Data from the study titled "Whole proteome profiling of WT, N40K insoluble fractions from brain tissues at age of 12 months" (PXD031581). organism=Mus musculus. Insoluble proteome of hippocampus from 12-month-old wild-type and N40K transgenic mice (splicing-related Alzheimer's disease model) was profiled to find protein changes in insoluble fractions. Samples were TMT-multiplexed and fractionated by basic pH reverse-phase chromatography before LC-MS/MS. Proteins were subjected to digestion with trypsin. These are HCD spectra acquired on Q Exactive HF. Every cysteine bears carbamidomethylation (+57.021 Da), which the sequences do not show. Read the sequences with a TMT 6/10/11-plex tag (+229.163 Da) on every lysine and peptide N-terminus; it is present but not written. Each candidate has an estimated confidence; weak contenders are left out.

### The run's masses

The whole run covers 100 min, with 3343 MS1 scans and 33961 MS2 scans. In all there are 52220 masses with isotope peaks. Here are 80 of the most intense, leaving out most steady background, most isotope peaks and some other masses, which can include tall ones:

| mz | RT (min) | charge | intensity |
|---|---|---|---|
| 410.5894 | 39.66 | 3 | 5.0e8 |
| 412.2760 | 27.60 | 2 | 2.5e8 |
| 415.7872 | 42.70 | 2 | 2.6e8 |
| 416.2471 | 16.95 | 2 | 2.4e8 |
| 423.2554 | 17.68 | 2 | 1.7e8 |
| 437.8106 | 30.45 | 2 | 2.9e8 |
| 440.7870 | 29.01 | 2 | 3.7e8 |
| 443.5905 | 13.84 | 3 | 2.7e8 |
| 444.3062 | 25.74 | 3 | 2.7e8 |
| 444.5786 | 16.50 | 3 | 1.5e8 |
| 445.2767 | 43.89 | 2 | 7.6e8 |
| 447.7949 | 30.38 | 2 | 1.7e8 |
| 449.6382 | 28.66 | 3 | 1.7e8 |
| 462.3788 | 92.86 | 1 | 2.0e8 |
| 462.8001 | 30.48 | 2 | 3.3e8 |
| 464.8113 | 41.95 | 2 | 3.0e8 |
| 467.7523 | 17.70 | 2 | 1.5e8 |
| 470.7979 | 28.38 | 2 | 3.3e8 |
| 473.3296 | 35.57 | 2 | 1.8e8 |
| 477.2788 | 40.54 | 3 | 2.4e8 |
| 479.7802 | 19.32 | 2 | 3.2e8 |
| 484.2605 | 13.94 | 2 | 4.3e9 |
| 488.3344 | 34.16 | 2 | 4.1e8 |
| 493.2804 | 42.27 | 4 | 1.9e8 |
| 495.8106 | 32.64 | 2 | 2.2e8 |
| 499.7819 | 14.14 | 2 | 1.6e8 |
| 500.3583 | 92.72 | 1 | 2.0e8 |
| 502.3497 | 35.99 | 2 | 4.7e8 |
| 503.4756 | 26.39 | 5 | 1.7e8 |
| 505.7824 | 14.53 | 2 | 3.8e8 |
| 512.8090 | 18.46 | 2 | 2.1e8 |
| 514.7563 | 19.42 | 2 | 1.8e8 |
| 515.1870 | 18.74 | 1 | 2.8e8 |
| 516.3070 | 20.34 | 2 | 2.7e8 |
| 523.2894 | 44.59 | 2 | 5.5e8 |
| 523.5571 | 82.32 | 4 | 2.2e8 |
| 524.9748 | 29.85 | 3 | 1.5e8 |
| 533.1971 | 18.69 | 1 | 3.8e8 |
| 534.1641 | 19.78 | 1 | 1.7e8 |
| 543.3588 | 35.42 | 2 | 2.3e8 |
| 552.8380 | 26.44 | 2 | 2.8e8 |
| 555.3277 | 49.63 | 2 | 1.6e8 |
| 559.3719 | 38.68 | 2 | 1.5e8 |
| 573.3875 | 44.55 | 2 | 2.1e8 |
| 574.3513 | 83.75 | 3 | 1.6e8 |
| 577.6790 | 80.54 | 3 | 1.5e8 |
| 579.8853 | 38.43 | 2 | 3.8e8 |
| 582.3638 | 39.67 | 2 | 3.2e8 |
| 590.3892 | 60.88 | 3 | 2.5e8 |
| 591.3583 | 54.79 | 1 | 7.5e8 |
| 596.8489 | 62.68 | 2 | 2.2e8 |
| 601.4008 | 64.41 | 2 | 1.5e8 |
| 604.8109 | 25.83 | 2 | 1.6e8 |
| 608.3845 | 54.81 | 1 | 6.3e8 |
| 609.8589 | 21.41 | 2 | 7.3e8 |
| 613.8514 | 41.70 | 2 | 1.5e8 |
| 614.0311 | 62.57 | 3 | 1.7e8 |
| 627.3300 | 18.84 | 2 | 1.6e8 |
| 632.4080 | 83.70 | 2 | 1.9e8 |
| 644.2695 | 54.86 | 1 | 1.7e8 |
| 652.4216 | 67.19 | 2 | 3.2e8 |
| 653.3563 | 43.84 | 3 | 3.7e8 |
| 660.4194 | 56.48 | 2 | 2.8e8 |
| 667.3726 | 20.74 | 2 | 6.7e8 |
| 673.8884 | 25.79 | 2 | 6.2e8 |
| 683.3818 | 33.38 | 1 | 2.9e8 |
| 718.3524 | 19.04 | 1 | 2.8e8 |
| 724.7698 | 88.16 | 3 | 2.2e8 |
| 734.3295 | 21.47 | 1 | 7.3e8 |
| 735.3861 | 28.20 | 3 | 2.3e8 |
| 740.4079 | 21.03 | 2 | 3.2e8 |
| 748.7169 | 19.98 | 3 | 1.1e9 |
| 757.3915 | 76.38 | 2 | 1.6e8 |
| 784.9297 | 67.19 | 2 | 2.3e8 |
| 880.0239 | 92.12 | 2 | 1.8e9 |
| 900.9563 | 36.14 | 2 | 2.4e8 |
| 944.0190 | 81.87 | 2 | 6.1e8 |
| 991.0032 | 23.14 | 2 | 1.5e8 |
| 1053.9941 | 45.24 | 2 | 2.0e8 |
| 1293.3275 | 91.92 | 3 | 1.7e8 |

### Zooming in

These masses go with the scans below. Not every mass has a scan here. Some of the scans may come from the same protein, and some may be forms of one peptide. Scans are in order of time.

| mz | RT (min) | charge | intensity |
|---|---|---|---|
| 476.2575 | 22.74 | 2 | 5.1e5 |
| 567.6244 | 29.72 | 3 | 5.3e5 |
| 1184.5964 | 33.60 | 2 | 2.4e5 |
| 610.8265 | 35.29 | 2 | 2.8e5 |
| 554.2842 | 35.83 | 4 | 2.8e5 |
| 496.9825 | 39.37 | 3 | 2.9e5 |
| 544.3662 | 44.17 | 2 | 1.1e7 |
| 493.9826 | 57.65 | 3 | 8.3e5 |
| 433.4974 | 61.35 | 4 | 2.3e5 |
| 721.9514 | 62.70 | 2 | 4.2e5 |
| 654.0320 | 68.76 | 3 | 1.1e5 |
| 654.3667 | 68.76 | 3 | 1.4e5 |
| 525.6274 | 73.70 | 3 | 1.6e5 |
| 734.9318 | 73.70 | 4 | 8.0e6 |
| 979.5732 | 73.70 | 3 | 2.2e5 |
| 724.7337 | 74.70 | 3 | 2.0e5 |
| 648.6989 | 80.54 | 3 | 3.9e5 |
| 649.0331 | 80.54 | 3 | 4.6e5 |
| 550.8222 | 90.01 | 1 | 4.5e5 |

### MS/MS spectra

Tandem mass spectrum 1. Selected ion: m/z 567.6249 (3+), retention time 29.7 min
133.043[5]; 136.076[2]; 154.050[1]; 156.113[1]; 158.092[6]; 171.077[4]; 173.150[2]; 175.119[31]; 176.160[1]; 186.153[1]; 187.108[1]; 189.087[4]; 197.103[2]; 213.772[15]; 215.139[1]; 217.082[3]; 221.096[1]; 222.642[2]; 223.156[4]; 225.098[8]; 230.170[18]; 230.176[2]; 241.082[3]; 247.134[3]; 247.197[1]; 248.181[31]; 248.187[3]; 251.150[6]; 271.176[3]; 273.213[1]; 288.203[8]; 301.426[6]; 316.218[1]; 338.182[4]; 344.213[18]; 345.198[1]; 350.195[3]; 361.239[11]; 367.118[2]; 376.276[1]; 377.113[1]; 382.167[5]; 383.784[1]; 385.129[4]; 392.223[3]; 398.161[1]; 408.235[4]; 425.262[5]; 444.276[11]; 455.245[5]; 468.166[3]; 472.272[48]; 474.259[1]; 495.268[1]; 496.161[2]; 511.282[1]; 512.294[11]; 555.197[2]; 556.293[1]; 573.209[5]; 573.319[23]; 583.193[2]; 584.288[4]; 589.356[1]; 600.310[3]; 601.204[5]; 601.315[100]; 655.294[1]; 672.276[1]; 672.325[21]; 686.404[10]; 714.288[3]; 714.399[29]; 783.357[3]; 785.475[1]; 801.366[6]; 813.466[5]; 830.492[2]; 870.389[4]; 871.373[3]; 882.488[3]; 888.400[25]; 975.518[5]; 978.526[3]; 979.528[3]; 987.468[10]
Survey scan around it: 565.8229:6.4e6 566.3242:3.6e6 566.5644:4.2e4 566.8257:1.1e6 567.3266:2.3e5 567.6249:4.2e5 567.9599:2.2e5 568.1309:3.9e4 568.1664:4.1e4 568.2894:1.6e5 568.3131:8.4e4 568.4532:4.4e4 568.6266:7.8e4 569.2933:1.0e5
Proposed peptides: {"NQELVSECSHLR": "high"}
Assignments: 175.119 is y1, 288.203 is y2, 425.262 is y3, 512.294 is y4, 672.325 is y5, 801.366 is y6, 888.400 is y7, 987.468 is y8, 344.213 is b1, 472.272 is b2, 601.315 is b3, 714.399 is b4, 813.466 is b5, 158.092 is y1-17, 271.176 is y2-17, 408.235 is y3-17, 495.268 is y4-17, 655.294 is y5-17, 783.357 is y6-18, 870.389 is y7-18, 871.373 is y7-17, 455.245 is b2-17, 584.288 is b3-17, 882.488 is b6-18, 316.218 is a1, 444.276 is a2, 573.319 is a3, 686.404 is a4, 785.475 is a5, 187.108 is VS internal, 189.087 is SE-28 internal, 197.103 is SH-28 internal, 217.082 is SE internal, 223.156 is HL-28 internal, 225.098 is SH internal, 251.150 is HL internal, 338.182 is SHL internal, 367.118 is CSH-18 internal, 377.113 is SEC internal, 385.129 is CSH internal, 133.043 is C(cam) immonium, 230.170 is cleaved tag

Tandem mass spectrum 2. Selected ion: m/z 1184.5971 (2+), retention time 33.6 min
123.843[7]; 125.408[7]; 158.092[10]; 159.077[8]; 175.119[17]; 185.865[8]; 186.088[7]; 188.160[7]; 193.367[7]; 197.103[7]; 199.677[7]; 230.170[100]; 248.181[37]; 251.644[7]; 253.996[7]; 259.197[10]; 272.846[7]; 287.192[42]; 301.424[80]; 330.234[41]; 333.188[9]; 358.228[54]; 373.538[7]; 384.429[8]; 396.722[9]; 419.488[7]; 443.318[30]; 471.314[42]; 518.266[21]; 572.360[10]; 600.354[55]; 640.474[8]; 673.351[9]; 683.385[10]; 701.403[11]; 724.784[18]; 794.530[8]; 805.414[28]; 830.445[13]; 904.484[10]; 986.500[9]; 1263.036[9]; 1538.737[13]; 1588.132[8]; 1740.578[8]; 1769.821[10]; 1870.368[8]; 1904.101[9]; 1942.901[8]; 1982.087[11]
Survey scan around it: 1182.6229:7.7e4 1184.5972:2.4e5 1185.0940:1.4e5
Proposed peptides: {"GALETESSSSSAQVSTVGQASR": "high"}
Assignments: 175.119 is y1, 333.188 is y3, 518.266 is y5, 805.414 is y8, 904.484 is y9, 1538.737 is y16, 287.192 is b1, 358.228 is b2, 471.314 is b3, 600.354 is b4, 701.403 is b5, 830.445 is b6, 158.092 is y1-17, 986.500 is b8-18, 259.197 is a1, 330.234 is a2, 443.318 is a3, 572.360 is a4, 159.077 is SA internal, 186.088 is GQ internal, 230.170 is cleaved tag

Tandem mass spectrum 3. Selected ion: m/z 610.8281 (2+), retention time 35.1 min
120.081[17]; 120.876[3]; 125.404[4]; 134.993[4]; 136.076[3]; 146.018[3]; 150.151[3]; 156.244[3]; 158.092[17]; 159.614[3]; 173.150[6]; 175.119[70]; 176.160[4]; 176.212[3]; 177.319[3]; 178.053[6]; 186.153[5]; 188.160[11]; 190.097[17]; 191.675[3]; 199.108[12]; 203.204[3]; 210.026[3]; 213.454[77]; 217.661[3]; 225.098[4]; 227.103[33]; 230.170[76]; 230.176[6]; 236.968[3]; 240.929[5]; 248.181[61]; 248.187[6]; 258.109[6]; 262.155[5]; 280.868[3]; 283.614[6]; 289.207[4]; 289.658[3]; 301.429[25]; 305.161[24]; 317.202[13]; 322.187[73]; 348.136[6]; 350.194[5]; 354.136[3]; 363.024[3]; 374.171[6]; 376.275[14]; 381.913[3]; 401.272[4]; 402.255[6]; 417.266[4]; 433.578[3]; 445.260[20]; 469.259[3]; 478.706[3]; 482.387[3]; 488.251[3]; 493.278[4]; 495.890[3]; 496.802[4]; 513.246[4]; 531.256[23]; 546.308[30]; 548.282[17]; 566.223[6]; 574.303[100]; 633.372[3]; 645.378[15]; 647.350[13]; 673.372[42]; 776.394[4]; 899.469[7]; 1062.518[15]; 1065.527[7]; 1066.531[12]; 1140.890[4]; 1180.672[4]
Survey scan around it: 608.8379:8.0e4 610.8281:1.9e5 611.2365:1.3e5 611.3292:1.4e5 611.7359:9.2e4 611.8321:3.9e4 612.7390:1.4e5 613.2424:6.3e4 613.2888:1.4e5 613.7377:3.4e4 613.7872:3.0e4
Proposed peptides: {"SQEVPEFR": "high"}
Assignments: 175.119 is y1, 322.187 is y2, 548.282 is y4, 647.350 is y5, 776.394 is y6, 317.202 is b1, 445.260 is b2, 574.303 is b3, 673.372 is b4, 899.469 is b6, 158.092 is y1-17, 305.161 is y2-17, 531.256 is y4-17, 289.207 is a1, 417.266 is a2, 546.308 is a3, 645.378 is a4, 199.108 is PE-28 internal, 227.103 is PE internal, 258.109 is QE internal, 374.171 is PEF internal, 120.081 is F immonium, 230.170 is cleaved tag

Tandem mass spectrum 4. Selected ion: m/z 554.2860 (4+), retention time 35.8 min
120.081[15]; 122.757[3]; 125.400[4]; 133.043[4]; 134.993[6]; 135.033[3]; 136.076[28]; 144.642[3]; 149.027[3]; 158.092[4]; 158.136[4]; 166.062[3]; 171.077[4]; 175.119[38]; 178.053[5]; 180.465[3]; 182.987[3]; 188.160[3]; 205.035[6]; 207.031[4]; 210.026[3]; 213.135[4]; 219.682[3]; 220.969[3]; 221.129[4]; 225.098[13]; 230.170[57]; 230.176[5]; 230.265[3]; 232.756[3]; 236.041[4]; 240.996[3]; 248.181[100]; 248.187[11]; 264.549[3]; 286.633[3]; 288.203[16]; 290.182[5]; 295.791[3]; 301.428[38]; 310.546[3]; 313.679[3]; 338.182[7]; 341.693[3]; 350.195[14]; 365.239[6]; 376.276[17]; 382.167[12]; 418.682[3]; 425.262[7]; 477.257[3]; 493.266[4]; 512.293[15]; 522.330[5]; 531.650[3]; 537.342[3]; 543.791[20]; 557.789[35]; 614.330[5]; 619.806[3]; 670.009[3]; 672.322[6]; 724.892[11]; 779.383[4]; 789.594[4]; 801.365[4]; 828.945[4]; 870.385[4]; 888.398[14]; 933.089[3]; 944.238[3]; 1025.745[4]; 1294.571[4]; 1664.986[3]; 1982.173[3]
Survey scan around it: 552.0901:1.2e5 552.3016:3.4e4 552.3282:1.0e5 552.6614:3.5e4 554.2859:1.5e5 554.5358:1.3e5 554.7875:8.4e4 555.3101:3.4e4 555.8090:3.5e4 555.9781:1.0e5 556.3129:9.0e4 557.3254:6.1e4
Relative to scan 1, the neutral mass is about 513.26 Da heavier. Recurring here: scan 1's y1, y2, y3, y4, y5, y6 and y7.
Proposed peptides: {"LEDRNQELVSECSHLR": "high"}
Assignments: 175.119 is y1, 288.203 is y2, 425.262 is y3, 213.135 is y3^2, 512.293 is y4, 672.322 is y5, 801.365 is y6, 888.398 is y7, 493.266 is b6^2, 557.789 is b7^2, 614.330 is b8^2, 158.092 is y1-17, 870.385 is y7-18, 338.182 is SHL internal, 133.043 is C(cam) immonium, 230.170 is cleaved tag

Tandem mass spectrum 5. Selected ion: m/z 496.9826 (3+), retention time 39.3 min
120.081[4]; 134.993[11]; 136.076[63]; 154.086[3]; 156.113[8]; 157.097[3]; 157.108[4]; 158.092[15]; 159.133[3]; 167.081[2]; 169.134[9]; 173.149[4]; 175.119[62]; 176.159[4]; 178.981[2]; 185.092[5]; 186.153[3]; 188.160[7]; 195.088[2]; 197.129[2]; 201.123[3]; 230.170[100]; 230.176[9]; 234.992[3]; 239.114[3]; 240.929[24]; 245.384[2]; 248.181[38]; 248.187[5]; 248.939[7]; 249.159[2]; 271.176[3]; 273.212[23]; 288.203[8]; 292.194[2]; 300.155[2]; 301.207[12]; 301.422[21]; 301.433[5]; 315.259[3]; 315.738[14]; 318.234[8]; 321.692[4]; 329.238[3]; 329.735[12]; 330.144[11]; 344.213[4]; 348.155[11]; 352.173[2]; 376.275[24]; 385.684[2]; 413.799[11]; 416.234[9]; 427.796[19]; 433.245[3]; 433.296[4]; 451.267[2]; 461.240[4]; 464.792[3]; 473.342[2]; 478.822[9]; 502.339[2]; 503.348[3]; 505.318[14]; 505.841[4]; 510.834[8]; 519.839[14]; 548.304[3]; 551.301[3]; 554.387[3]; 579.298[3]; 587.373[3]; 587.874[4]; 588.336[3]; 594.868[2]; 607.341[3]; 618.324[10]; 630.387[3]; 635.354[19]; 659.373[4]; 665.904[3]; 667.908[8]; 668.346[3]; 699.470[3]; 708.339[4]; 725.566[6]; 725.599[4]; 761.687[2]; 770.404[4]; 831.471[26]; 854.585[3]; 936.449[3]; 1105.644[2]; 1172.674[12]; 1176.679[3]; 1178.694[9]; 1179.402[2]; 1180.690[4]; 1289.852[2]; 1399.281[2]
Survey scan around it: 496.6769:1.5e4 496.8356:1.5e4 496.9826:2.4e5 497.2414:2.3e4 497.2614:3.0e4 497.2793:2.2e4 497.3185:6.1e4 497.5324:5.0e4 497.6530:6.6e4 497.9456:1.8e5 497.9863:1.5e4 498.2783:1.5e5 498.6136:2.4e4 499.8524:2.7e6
Proposed peptides: {"AKPVPSYIR": "high"}
Assignments: 175.119 is y1, 288.203 is y2, 451.267 is y3, 635.354 is y5, 831.471 is y7, 594.868 is y8^2, 301.207 is b1, 329.735 is b2^2, 854.585 is b4, 427.796 is b4^2, 519.839 is b6^2, 157.108 is y1-18, 158.092 is y1-17, 271.176 is y2-17, 618.324 is y5-17, 510.834 is b6-18^2, 273.212 is a1, 330.144 is PSY-18 internal, 348.155 is PSY internal, 461.240 is PSYI internal, 554.387 is KPV internal, 136.076 is Y immonium, 230.170 is cleaved tag

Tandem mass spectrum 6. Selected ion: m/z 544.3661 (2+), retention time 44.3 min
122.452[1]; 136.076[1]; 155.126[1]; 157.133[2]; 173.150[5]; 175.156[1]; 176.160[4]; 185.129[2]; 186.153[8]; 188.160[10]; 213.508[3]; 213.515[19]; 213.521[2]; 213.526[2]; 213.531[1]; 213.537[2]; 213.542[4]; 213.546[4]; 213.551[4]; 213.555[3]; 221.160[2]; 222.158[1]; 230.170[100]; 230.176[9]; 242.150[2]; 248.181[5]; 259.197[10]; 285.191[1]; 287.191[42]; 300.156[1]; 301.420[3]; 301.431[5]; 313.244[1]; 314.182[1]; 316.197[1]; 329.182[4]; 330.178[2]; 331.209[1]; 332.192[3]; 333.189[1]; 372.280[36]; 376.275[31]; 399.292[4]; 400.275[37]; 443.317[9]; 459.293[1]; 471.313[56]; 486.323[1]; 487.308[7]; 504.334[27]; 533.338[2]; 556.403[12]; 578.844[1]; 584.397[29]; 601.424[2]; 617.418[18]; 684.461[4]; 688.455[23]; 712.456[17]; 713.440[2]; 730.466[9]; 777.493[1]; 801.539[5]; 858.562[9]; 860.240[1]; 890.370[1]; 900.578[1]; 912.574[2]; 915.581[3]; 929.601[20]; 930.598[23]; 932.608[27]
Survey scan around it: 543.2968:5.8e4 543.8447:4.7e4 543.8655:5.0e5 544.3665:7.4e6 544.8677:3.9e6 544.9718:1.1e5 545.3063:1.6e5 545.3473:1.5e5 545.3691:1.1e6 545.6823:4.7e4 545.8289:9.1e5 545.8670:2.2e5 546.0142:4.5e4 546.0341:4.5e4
Proposed peptides: {"GLAGALK": "medium"}
Assignments: 376.275 is y1, 617.418 is y4, 688.455 is y5, 801.539 is y6, 287.191 is b1, 400.275 is b2, 471.313 is b3, 712.456 is b6, 259.197 is a1, 372.280 is a2, 443.317 is a3, 684.461 is a6, 157.133 is LA-28 internal, 185.129 is LA internal, 242.150 is LAG internal, 230.170 is cleaved tag

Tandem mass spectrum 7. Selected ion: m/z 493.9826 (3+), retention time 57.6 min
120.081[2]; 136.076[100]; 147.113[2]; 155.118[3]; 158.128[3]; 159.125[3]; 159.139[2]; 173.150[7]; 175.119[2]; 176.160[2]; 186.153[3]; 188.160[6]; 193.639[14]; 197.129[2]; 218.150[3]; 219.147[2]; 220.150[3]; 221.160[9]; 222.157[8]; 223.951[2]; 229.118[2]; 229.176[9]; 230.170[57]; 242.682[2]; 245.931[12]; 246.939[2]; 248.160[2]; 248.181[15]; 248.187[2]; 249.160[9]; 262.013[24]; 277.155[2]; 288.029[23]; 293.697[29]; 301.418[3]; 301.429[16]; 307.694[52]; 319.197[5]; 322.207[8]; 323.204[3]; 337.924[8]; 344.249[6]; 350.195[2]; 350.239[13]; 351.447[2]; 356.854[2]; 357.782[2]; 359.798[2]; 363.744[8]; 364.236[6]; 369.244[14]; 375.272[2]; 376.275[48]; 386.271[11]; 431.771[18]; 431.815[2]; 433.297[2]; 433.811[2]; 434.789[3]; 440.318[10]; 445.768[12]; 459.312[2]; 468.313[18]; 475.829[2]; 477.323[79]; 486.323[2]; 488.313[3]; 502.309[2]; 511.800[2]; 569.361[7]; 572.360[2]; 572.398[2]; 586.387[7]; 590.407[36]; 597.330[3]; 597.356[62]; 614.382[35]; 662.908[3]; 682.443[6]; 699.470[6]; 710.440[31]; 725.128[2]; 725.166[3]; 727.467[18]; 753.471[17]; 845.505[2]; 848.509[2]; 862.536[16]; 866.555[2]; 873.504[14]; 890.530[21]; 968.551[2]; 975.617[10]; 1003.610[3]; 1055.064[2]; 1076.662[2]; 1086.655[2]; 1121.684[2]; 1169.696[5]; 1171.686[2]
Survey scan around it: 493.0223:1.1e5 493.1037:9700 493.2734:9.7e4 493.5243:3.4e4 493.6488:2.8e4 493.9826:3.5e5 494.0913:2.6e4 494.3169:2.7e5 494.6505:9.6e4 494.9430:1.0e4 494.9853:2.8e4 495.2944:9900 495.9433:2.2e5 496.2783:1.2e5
Proposed peptides: {"RVEIYLTK": "high"}
Assignments: 376.275 is y1, 477.323 is y2, 590.407 is y3, 753.471 is y4, 866.555 is y5, 386.271 is b1, 193.639 is b1^2, 614.382 is b3, 307.694 is b3^2, 727.467 is b4, 364.236 is b4^2, 890.530 is b5, 445.768 is b5^2, 1003.610 is b6, 502.309 is b6^2, 459.312 is y2-18, 572.398 is y3-18, 1076.662 is y7-18, 468.313 is b2-17, 597.356 is b3-17, 710.440 is b4-17, 873.504 is b5-17, 1086.655 is b7-18, 586.387 is a3, 699.470 is a4, 862.536 is a5, 975.617 is a6, 229.118 is VE internal, 249.160 is IY-28 internal, 277.155 is IY internal, 136.076 is Y immonium, 230.170 is cleaved tag

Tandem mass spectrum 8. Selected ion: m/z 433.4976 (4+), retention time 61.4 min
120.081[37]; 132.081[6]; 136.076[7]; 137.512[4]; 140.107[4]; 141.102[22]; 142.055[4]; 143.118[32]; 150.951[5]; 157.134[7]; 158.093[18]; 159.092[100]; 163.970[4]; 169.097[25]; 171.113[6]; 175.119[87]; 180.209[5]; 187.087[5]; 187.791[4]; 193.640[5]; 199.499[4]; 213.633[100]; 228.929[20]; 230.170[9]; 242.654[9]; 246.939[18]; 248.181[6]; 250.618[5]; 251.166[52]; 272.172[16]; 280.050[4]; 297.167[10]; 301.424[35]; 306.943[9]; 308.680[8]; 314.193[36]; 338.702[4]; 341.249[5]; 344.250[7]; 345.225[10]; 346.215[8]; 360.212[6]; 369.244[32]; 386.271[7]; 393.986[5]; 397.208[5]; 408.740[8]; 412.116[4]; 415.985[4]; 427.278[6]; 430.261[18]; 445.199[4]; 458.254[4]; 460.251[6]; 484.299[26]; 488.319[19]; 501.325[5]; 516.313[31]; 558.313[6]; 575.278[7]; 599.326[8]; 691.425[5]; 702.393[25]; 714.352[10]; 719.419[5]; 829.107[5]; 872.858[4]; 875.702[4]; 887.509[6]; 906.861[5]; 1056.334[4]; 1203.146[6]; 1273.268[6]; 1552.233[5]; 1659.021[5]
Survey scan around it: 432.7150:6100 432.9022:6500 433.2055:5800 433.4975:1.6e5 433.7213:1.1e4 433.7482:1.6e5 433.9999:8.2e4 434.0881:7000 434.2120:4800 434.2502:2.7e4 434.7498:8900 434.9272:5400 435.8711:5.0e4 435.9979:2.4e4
Proposed peptides: {"RFWPAIDDGLRR": "high"}
Assignments: 175.119 is y1, 501.325 is y4, 251.166 is y4^2, 308.680 is y5^2, 458.254 is y8^2, 386.271 is b1, 193.640 is b1^2, 719.419 is b3, 360.212 is b3^2, 408.740 is b4^2, 887.509 is b5, 558.313 is b7^2, 158.093 is y1-17, 314.193 is y2-17, 427.278 is y3-17, 484.299 is y4-17, 242.654 is y4-17^2, 599.326 is y5-17, 714.352 is y6-17, 516.313 is b2-17, 702.393 is b3-17, 691.425 is a3, 141.102 is PA-28 internal, 143.118 is GL-28 internal, 169.097 is PA internal, 171.113 is GL internal, 397.208 is PAID internal, 120.081 is F immonium, 159.092 is W immonium, 230.170 is cleaved tag

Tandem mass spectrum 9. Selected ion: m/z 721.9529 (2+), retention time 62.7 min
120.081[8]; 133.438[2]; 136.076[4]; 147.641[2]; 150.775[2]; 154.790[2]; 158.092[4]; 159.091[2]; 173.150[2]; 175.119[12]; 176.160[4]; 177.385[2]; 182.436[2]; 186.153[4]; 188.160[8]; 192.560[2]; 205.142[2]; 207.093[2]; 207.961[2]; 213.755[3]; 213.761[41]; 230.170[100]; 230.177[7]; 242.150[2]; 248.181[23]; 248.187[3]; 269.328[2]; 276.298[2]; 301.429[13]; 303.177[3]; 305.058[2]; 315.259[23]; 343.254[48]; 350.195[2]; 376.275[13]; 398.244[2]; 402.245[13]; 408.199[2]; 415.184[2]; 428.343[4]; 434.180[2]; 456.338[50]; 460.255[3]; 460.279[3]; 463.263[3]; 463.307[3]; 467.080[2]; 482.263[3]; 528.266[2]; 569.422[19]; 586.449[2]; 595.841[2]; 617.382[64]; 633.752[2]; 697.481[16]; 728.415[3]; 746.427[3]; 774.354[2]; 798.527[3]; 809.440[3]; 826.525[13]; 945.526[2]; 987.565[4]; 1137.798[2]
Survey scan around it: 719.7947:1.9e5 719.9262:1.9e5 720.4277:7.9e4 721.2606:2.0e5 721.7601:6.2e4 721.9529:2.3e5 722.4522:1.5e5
Proposed peptides: {"LLIQEPGSK": "high"}
Assignments: 376.275 is y1, 463.307 is y2, 617.382 is y4, 746.427 is y5, 987.565 is y7, 343.254 is b1, 456.338 is b2, 569.422 is b3, 697.481 is b4, 826.525 is b5, 728.415 is y5-18, 315.259 is a1, 428.343 is a2, 798.527 is a5, 242.150 is IQ internal, 230.170 is cleaved tag

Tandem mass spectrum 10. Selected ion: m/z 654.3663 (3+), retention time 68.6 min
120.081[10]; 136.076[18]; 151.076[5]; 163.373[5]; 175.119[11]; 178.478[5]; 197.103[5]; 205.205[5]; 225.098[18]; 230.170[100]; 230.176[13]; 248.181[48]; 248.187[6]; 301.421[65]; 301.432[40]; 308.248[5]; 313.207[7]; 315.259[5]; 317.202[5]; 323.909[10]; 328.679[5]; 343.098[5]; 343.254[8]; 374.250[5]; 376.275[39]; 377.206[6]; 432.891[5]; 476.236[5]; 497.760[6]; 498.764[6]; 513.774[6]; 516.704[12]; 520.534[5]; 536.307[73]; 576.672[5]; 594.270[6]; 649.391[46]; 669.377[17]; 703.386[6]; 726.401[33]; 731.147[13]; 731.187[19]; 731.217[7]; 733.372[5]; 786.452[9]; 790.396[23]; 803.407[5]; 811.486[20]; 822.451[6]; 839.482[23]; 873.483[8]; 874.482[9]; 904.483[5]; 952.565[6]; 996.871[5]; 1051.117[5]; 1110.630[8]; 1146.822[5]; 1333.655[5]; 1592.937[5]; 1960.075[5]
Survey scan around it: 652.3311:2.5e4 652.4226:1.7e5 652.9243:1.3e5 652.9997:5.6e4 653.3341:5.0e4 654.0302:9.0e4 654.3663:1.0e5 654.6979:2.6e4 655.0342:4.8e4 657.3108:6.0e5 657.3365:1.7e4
Proposed peptides: {"M[Oxidation]LQDGILASHLCK with an M+1 precursor": "high"}
Assignments: 376.275 is y1, 536.307 is y2, 649.391 is y3, 786.452 is y4, 873.483 is y5, 377.206 is b1, 733.372 is b4, 790.396 is b5, 669.377 is b4-64, 726.401 is b5-64, 839.482 is b6-64, 952.565 is b7-64, 1110.630 is b9-64, 1960.075 is p, 230.170 is cleaved tag, 874.482 is y5 iso1

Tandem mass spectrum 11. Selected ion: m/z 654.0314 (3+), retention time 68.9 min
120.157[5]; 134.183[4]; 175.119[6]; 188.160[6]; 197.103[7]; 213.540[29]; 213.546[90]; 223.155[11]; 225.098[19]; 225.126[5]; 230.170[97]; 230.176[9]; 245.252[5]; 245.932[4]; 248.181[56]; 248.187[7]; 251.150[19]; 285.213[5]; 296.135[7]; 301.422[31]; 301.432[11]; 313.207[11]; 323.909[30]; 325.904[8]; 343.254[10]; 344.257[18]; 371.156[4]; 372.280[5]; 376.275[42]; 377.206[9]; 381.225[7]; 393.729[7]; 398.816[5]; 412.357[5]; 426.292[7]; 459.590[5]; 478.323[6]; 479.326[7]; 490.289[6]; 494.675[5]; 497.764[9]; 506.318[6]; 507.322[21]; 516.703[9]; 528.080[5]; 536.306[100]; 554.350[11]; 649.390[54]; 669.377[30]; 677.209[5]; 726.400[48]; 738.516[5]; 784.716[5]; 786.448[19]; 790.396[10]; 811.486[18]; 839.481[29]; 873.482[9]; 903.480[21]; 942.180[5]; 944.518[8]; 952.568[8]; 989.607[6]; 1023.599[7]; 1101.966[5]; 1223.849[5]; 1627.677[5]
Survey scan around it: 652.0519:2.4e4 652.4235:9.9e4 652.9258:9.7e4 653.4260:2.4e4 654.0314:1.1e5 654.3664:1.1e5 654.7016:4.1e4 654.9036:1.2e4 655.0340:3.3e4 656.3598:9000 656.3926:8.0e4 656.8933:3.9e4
Proposed peptides: {"M[Oxidation]LQDGILASHLCK": "high"}
Assignments: 376.275 is y1, 536.306 is y2, 649.390 is y3, 786.448 is y4, 393.729 is y4^2, 873.482 is y5, 944.518 is y6, 377.206 is b1, 490.289 is b2, 790.396 is b5, 903.480 is b6, 426.292 is b2-64, 554.350 is b3-64, 669.377 is b4-64, 726.400 is b5-64, 839.481 is b6-64, 952.568 is b7-64, 1023.599 is b8-64, 296.135 is ASH internal, 230.170 is cleaved tag

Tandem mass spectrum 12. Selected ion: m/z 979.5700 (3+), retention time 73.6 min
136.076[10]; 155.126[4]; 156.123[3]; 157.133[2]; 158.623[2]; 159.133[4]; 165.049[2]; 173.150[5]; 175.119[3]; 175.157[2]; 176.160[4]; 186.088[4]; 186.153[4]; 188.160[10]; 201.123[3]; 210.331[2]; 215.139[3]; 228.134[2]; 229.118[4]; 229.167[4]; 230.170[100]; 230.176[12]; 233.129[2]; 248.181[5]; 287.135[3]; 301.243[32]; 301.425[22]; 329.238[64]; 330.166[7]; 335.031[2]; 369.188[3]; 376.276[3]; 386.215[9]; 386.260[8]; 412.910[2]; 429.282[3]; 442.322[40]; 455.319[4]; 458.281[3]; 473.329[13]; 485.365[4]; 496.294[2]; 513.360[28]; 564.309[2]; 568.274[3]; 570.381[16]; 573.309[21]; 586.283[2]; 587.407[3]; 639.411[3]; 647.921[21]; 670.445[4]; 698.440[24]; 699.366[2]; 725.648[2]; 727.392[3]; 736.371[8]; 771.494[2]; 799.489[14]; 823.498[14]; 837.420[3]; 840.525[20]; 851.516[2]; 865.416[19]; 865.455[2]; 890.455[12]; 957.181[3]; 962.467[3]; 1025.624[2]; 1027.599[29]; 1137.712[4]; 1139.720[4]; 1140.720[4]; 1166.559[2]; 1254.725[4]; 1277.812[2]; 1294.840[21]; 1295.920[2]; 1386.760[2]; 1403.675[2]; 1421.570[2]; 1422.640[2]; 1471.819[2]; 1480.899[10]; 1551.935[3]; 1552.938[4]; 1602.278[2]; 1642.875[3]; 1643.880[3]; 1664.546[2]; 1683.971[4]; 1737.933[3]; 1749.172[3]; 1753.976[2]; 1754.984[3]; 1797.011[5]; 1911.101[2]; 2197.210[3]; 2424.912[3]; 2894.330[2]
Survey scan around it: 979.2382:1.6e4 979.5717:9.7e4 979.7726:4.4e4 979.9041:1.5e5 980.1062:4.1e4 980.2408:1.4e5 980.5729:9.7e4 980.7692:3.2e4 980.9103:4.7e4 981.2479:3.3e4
Proposed peptides: {"VLAGQTLDINMAGEPKPNRPK": "high"}
Assignments: 376.276 is y1, 473.329 is y2, 840.525 is y5, 1294.840 is y7, 647.921 is y7^2, 1480.899 is y9, 1551.935 is y10, 1797.011 is y12, 329.238 is b1, 442.322 is b2, 513.360 is b3, 570.381 is b4, 698.440 is b5, 799.489 is b6, 1027.599 is b8, 1254.725 is b10, 1642.875 is b14, 455.319 is y2-18, 823.498 is y5-17, 1277.812 is y7-17, 639.411 is y7-17^2, 301.243 is a1, 485.365 is a3, 670.445 is a5, 771.494 is a6, 186.088 is GQ internal, 201.123 is LD-28 internal, 215.139 is TL internal, 228.134 is IN internal, 229.118 is LD internal, 287.135 is GQT internal, 330.166 is TLD internal, 230.170 is cleaved tag, 1552.938 is y10 iso1, 1643.880 is b14 iso1

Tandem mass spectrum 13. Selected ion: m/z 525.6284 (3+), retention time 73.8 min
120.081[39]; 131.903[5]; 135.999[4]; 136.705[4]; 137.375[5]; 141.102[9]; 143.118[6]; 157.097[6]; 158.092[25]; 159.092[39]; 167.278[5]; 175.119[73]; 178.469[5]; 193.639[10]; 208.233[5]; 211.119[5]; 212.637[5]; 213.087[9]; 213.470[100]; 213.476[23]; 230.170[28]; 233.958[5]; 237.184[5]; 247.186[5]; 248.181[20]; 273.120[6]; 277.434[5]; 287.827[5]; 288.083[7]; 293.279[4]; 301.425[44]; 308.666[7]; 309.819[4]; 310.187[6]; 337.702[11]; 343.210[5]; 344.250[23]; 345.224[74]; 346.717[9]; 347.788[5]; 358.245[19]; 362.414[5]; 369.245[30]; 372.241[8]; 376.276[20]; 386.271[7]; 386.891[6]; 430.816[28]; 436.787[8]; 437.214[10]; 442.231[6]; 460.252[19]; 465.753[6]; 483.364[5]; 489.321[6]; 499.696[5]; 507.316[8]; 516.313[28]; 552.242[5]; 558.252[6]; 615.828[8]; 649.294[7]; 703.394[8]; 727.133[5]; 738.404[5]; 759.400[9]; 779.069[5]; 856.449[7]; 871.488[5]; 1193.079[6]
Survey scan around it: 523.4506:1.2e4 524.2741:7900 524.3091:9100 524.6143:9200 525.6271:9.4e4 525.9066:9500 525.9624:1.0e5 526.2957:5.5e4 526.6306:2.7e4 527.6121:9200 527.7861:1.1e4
Against scan 8, this peptide measures about 156.10 Da lighter. The peaks in common include scan 8's b1, b1^2 and y1. Moved by the same mass: that scan's y4 to 345.224 (y3 here).
Proposed peptides: {"RFWPAIDDGLR": "medium"}
Assignments: 175.119 is y1, 345.224 is y3, 460.252 is y4, 759.400 is y7, 856.449 is y8, 386.271 is b1, 193.639 is b1^2, 615.828 is b8^2, 158.092 is y1-17, 558.252 is y5-17, 516.313 is b2-17, 288.083 is DDG internal, 120.081 is F immonium, 159.092 is W immonium, 230.170 is cleaved tag

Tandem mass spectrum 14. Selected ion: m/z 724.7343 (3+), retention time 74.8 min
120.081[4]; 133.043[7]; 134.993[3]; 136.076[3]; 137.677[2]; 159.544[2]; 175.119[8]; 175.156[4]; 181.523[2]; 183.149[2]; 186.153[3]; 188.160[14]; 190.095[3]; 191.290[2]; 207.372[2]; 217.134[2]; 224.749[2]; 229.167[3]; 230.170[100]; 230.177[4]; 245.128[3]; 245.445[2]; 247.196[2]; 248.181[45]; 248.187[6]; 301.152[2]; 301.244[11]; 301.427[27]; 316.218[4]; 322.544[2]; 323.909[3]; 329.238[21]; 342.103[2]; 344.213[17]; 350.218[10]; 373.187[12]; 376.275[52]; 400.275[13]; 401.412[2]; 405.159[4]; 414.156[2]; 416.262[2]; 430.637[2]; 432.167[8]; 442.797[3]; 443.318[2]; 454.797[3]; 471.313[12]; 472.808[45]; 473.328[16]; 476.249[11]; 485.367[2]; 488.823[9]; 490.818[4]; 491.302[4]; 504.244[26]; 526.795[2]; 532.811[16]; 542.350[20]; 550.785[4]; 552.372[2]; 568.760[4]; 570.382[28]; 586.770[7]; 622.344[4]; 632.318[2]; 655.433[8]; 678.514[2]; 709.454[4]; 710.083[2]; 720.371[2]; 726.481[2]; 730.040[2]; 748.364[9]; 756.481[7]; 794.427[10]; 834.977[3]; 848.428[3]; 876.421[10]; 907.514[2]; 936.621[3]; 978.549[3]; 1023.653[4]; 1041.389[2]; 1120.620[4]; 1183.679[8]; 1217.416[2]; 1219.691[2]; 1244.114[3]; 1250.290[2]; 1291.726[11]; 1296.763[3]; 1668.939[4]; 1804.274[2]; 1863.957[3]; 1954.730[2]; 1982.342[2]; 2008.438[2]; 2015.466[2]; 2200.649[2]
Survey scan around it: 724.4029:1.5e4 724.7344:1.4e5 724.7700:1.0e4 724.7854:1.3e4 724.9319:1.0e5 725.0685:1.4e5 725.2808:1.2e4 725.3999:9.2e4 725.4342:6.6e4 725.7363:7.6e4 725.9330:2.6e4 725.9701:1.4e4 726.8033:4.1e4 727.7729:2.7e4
Proposed peptides: {"NCPFQLCSPIRPPK": "high"}
Assignments: 376.275 is y1, 473.328 is y2, 570.382 is y3, 726.481 is y4, 936.621 is y6, 1023.653 is y7, 1183.679 is y8, 1296.763 is y9, 1668.939 is y12, 834.977 is y12^2, 344.213 is b1, 504.244 is b2, 748.364 is b4, 876.421 is b5, 552.372 is y3-18, 709.454 is y4-17, 316.218 is a1, 476.249 is a2, 720.371 is a4, 848.428 is a5, 373.187 is PFQ internal, 405.159 is CPF internal, 120.081 is F immonium, 133.043 is C(cam) immonium, 230.170 is cleaved tag

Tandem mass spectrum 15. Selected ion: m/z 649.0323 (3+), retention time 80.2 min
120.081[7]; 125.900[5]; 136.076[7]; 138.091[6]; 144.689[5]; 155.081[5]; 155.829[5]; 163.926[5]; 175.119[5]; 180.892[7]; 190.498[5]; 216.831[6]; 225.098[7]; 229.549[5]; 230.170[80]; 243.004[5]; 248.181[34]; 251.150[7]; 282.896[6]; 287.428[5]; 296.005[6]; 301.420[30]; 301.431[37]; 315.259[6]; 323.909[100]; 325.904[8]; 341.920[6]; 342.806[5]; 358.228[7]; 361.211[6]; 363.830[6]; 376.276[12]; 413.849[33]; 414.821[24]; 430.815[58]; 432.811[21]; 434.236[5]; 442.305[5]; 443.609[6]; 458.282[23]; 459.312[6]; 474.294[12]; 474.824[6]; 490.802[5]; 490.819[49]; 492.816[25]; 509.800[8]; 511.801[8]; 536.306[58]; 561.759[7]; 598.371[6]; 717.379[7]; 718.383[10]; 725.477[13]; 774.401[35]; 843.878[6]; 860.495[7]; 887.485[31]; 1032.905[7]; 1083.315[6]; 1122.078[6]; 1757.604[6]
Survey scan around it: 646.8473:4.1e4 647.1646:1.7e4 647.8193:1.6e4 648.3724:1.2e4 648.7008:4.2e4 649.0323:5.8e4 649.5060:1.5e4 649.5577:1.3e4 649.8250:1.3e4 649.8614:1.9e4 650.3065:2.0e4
Proposed peptides: {"MLQDGILASHLCK with an M+1 precursor": "high"}
Assignments: 376.276 is y1, 536.306 is y2, 361.211 is b1, 474.294 is b2, 717.379 is b4, 774.401 is b5, 887.485 is b6, 230.170 is cleaved tag, 718.383 is b4 iso1

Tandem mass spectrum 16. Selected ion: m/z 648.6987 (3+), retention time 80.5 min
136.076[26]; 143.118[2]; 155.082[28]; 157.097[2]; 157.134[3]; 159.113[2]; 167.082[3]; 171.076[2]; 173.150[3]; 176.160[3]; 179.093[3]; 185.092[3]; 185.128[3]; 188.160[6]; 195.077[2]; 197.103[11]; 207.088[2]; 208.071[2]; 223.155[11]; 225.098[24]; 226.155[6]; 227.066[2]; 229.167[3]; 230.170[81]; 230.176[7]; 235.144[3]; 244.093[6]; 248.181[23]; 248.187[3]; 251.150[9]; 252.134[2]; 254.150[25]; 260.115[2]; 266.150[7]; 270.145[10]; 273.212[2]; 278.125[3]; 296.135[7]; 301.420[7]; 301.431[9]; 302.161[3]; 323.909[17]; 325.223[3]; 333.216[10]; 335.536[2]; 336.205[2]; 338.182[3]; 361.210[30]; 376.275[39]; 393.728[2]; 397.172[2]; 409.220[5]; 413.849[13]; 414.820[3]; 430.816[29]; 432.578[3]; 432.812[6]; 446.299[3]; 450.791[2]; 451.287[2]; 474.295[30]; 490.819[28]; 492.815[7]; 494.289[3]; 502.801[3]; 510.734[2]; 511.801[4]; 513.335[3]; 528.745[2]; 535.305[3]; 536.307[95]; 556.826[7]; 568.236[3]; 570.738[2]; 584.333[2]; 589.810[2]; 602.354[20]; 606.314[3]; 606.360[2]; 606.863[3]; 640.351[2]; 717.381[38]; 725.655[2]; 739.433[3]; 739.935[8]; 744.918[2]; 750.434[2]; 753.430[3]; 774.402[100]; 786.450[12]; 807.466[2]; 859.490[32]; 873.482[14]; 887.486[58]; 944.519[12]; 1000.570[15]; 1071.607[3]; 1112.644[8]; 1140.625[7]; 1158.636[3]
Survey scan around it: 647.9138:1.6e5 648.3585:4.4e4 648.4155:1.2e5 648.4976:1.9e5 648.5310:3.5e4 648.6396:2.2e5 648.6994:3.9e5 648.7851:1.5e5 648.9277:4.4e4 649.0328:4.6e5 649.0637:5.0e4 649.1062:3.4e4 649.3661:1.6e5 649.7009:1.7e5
Against scan 11, the neutral mass is about 16.00 Da lighter. Shared peaks include scan 11's y1, y2, y4, y4^2, y5 and y6. Moved by the same mass: that scan's b1 to 361.210, b2 to 474.295, b5 to 774.402, b6 to 887.486.
Proposed peptides: {"MLQDGILASHLCK": "high"}
Assignments: 376.275 is y1, 536.307 is y2, 786.450 is y4, 393.728 is y4^2, 873.482 is y5, 944.519 is y6, 361.210 is b1, 474.295 is b2, 602.354 is b3, 717.381 is b4, 774.402 is b5, 887.486 is b6, 1000.570 is b7, 1071.607 is b8, 1158.636 is b9, 1140.625 is b9-18, 333.216 is a1, 446.299 is a2, 859.490 is a6, 157.134 is LA-28 internal, 185.128 is LA internal, 197.103 is SH-28 internal, 207.088 is SH-18 internal, 223.155 is HL-28 internal, 225.098 is SH internal, 244.093 is QD internal, 251.150 is HL internal, 278.125 is ASH-18 internal, 296.135 is ASH internal, 338.182 is SHL internal, 409.220 is LASH internal, 230.170 is cleaved tag

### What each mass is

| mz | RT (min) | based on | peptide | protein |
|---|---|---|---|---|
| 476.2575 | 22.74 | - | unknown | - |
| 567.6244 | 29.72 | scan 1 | NQELVSECSHLR | Ankrd26 |
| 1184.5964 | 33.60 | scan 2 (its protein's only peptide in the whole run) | GALETESSSSSAQVSTVGQASR | Tnrc6b (rests on one peptide) |
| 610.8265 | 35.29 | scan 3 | SQEVPEFR | Cc2d2a |
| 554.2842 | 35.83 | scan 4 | LEDRNQELVSECSHLR | Ankrd26 |
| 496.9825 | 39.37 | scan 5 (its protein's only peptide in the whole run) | AKPVPSYIR | As3mt (rests on one peptide) |
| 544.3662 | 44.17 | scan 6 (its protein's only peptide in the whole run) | GLAGALK (uncertain) | Kdm6a (or a close relative), if the peptide is right (rests on one peptide) |
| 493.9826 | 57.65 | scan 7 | RVEIYLTK | Ankrd26 |
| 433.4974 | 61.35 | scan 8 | RFWPAIDDGLRR | Pld3 |
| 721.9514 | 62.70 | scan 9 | LLIQEPGSK | Cc2d2a |
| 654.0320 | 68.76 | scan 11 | M[Oxidation]LQDGILASHLCK | Ankrd26 |
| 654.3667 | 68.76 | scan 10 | M[Oxidation]LQDGILASHLCK with an M+1 precursor | Ankrd26 |
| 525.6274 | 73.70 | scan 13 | RFWPAIDDGLR (uncertain) | Pld3, if the peptide is right |
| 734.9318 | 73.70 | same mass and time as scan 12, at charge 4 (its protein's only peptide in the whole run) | VLAGQTLDINMAGEPKPNRPK | Raly (rests on one peptide) |
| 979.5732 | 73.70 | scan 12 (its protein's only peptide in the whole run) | VLAGQTLDINMAGEPKPNRPK | Raly (rests on one peptide) |
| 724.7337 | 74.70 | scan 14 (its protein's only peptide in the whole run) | NCPFQLCSPIRPPK | Prepl (rests on one peptide) |
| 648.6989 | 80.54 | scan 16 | MLQDGILASHLCK | Ankrd26 |
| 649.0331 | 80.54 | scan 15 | MLQDGILASHLCK with an M+1 precursor | Ankrd26 |
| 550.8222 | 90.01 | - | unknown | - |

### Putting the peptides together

- Scans 1, 4, 7, 10, 11, 15 and 16: 4 peptides of Ankyrin repeat domain-containing protein 26 (Ankrd26, Q811D2). These scans cover residues 845-857, 1138-1153 and 1516-1523 of its 1581 residues.
- Scans 3 and 9: 2 peptides of Coiled-coil and C2 domain-containing protein 2A (Cc2d2a, Q8CFW7). These scans cover residues 334-342 and 919-926 of its 1633 residues.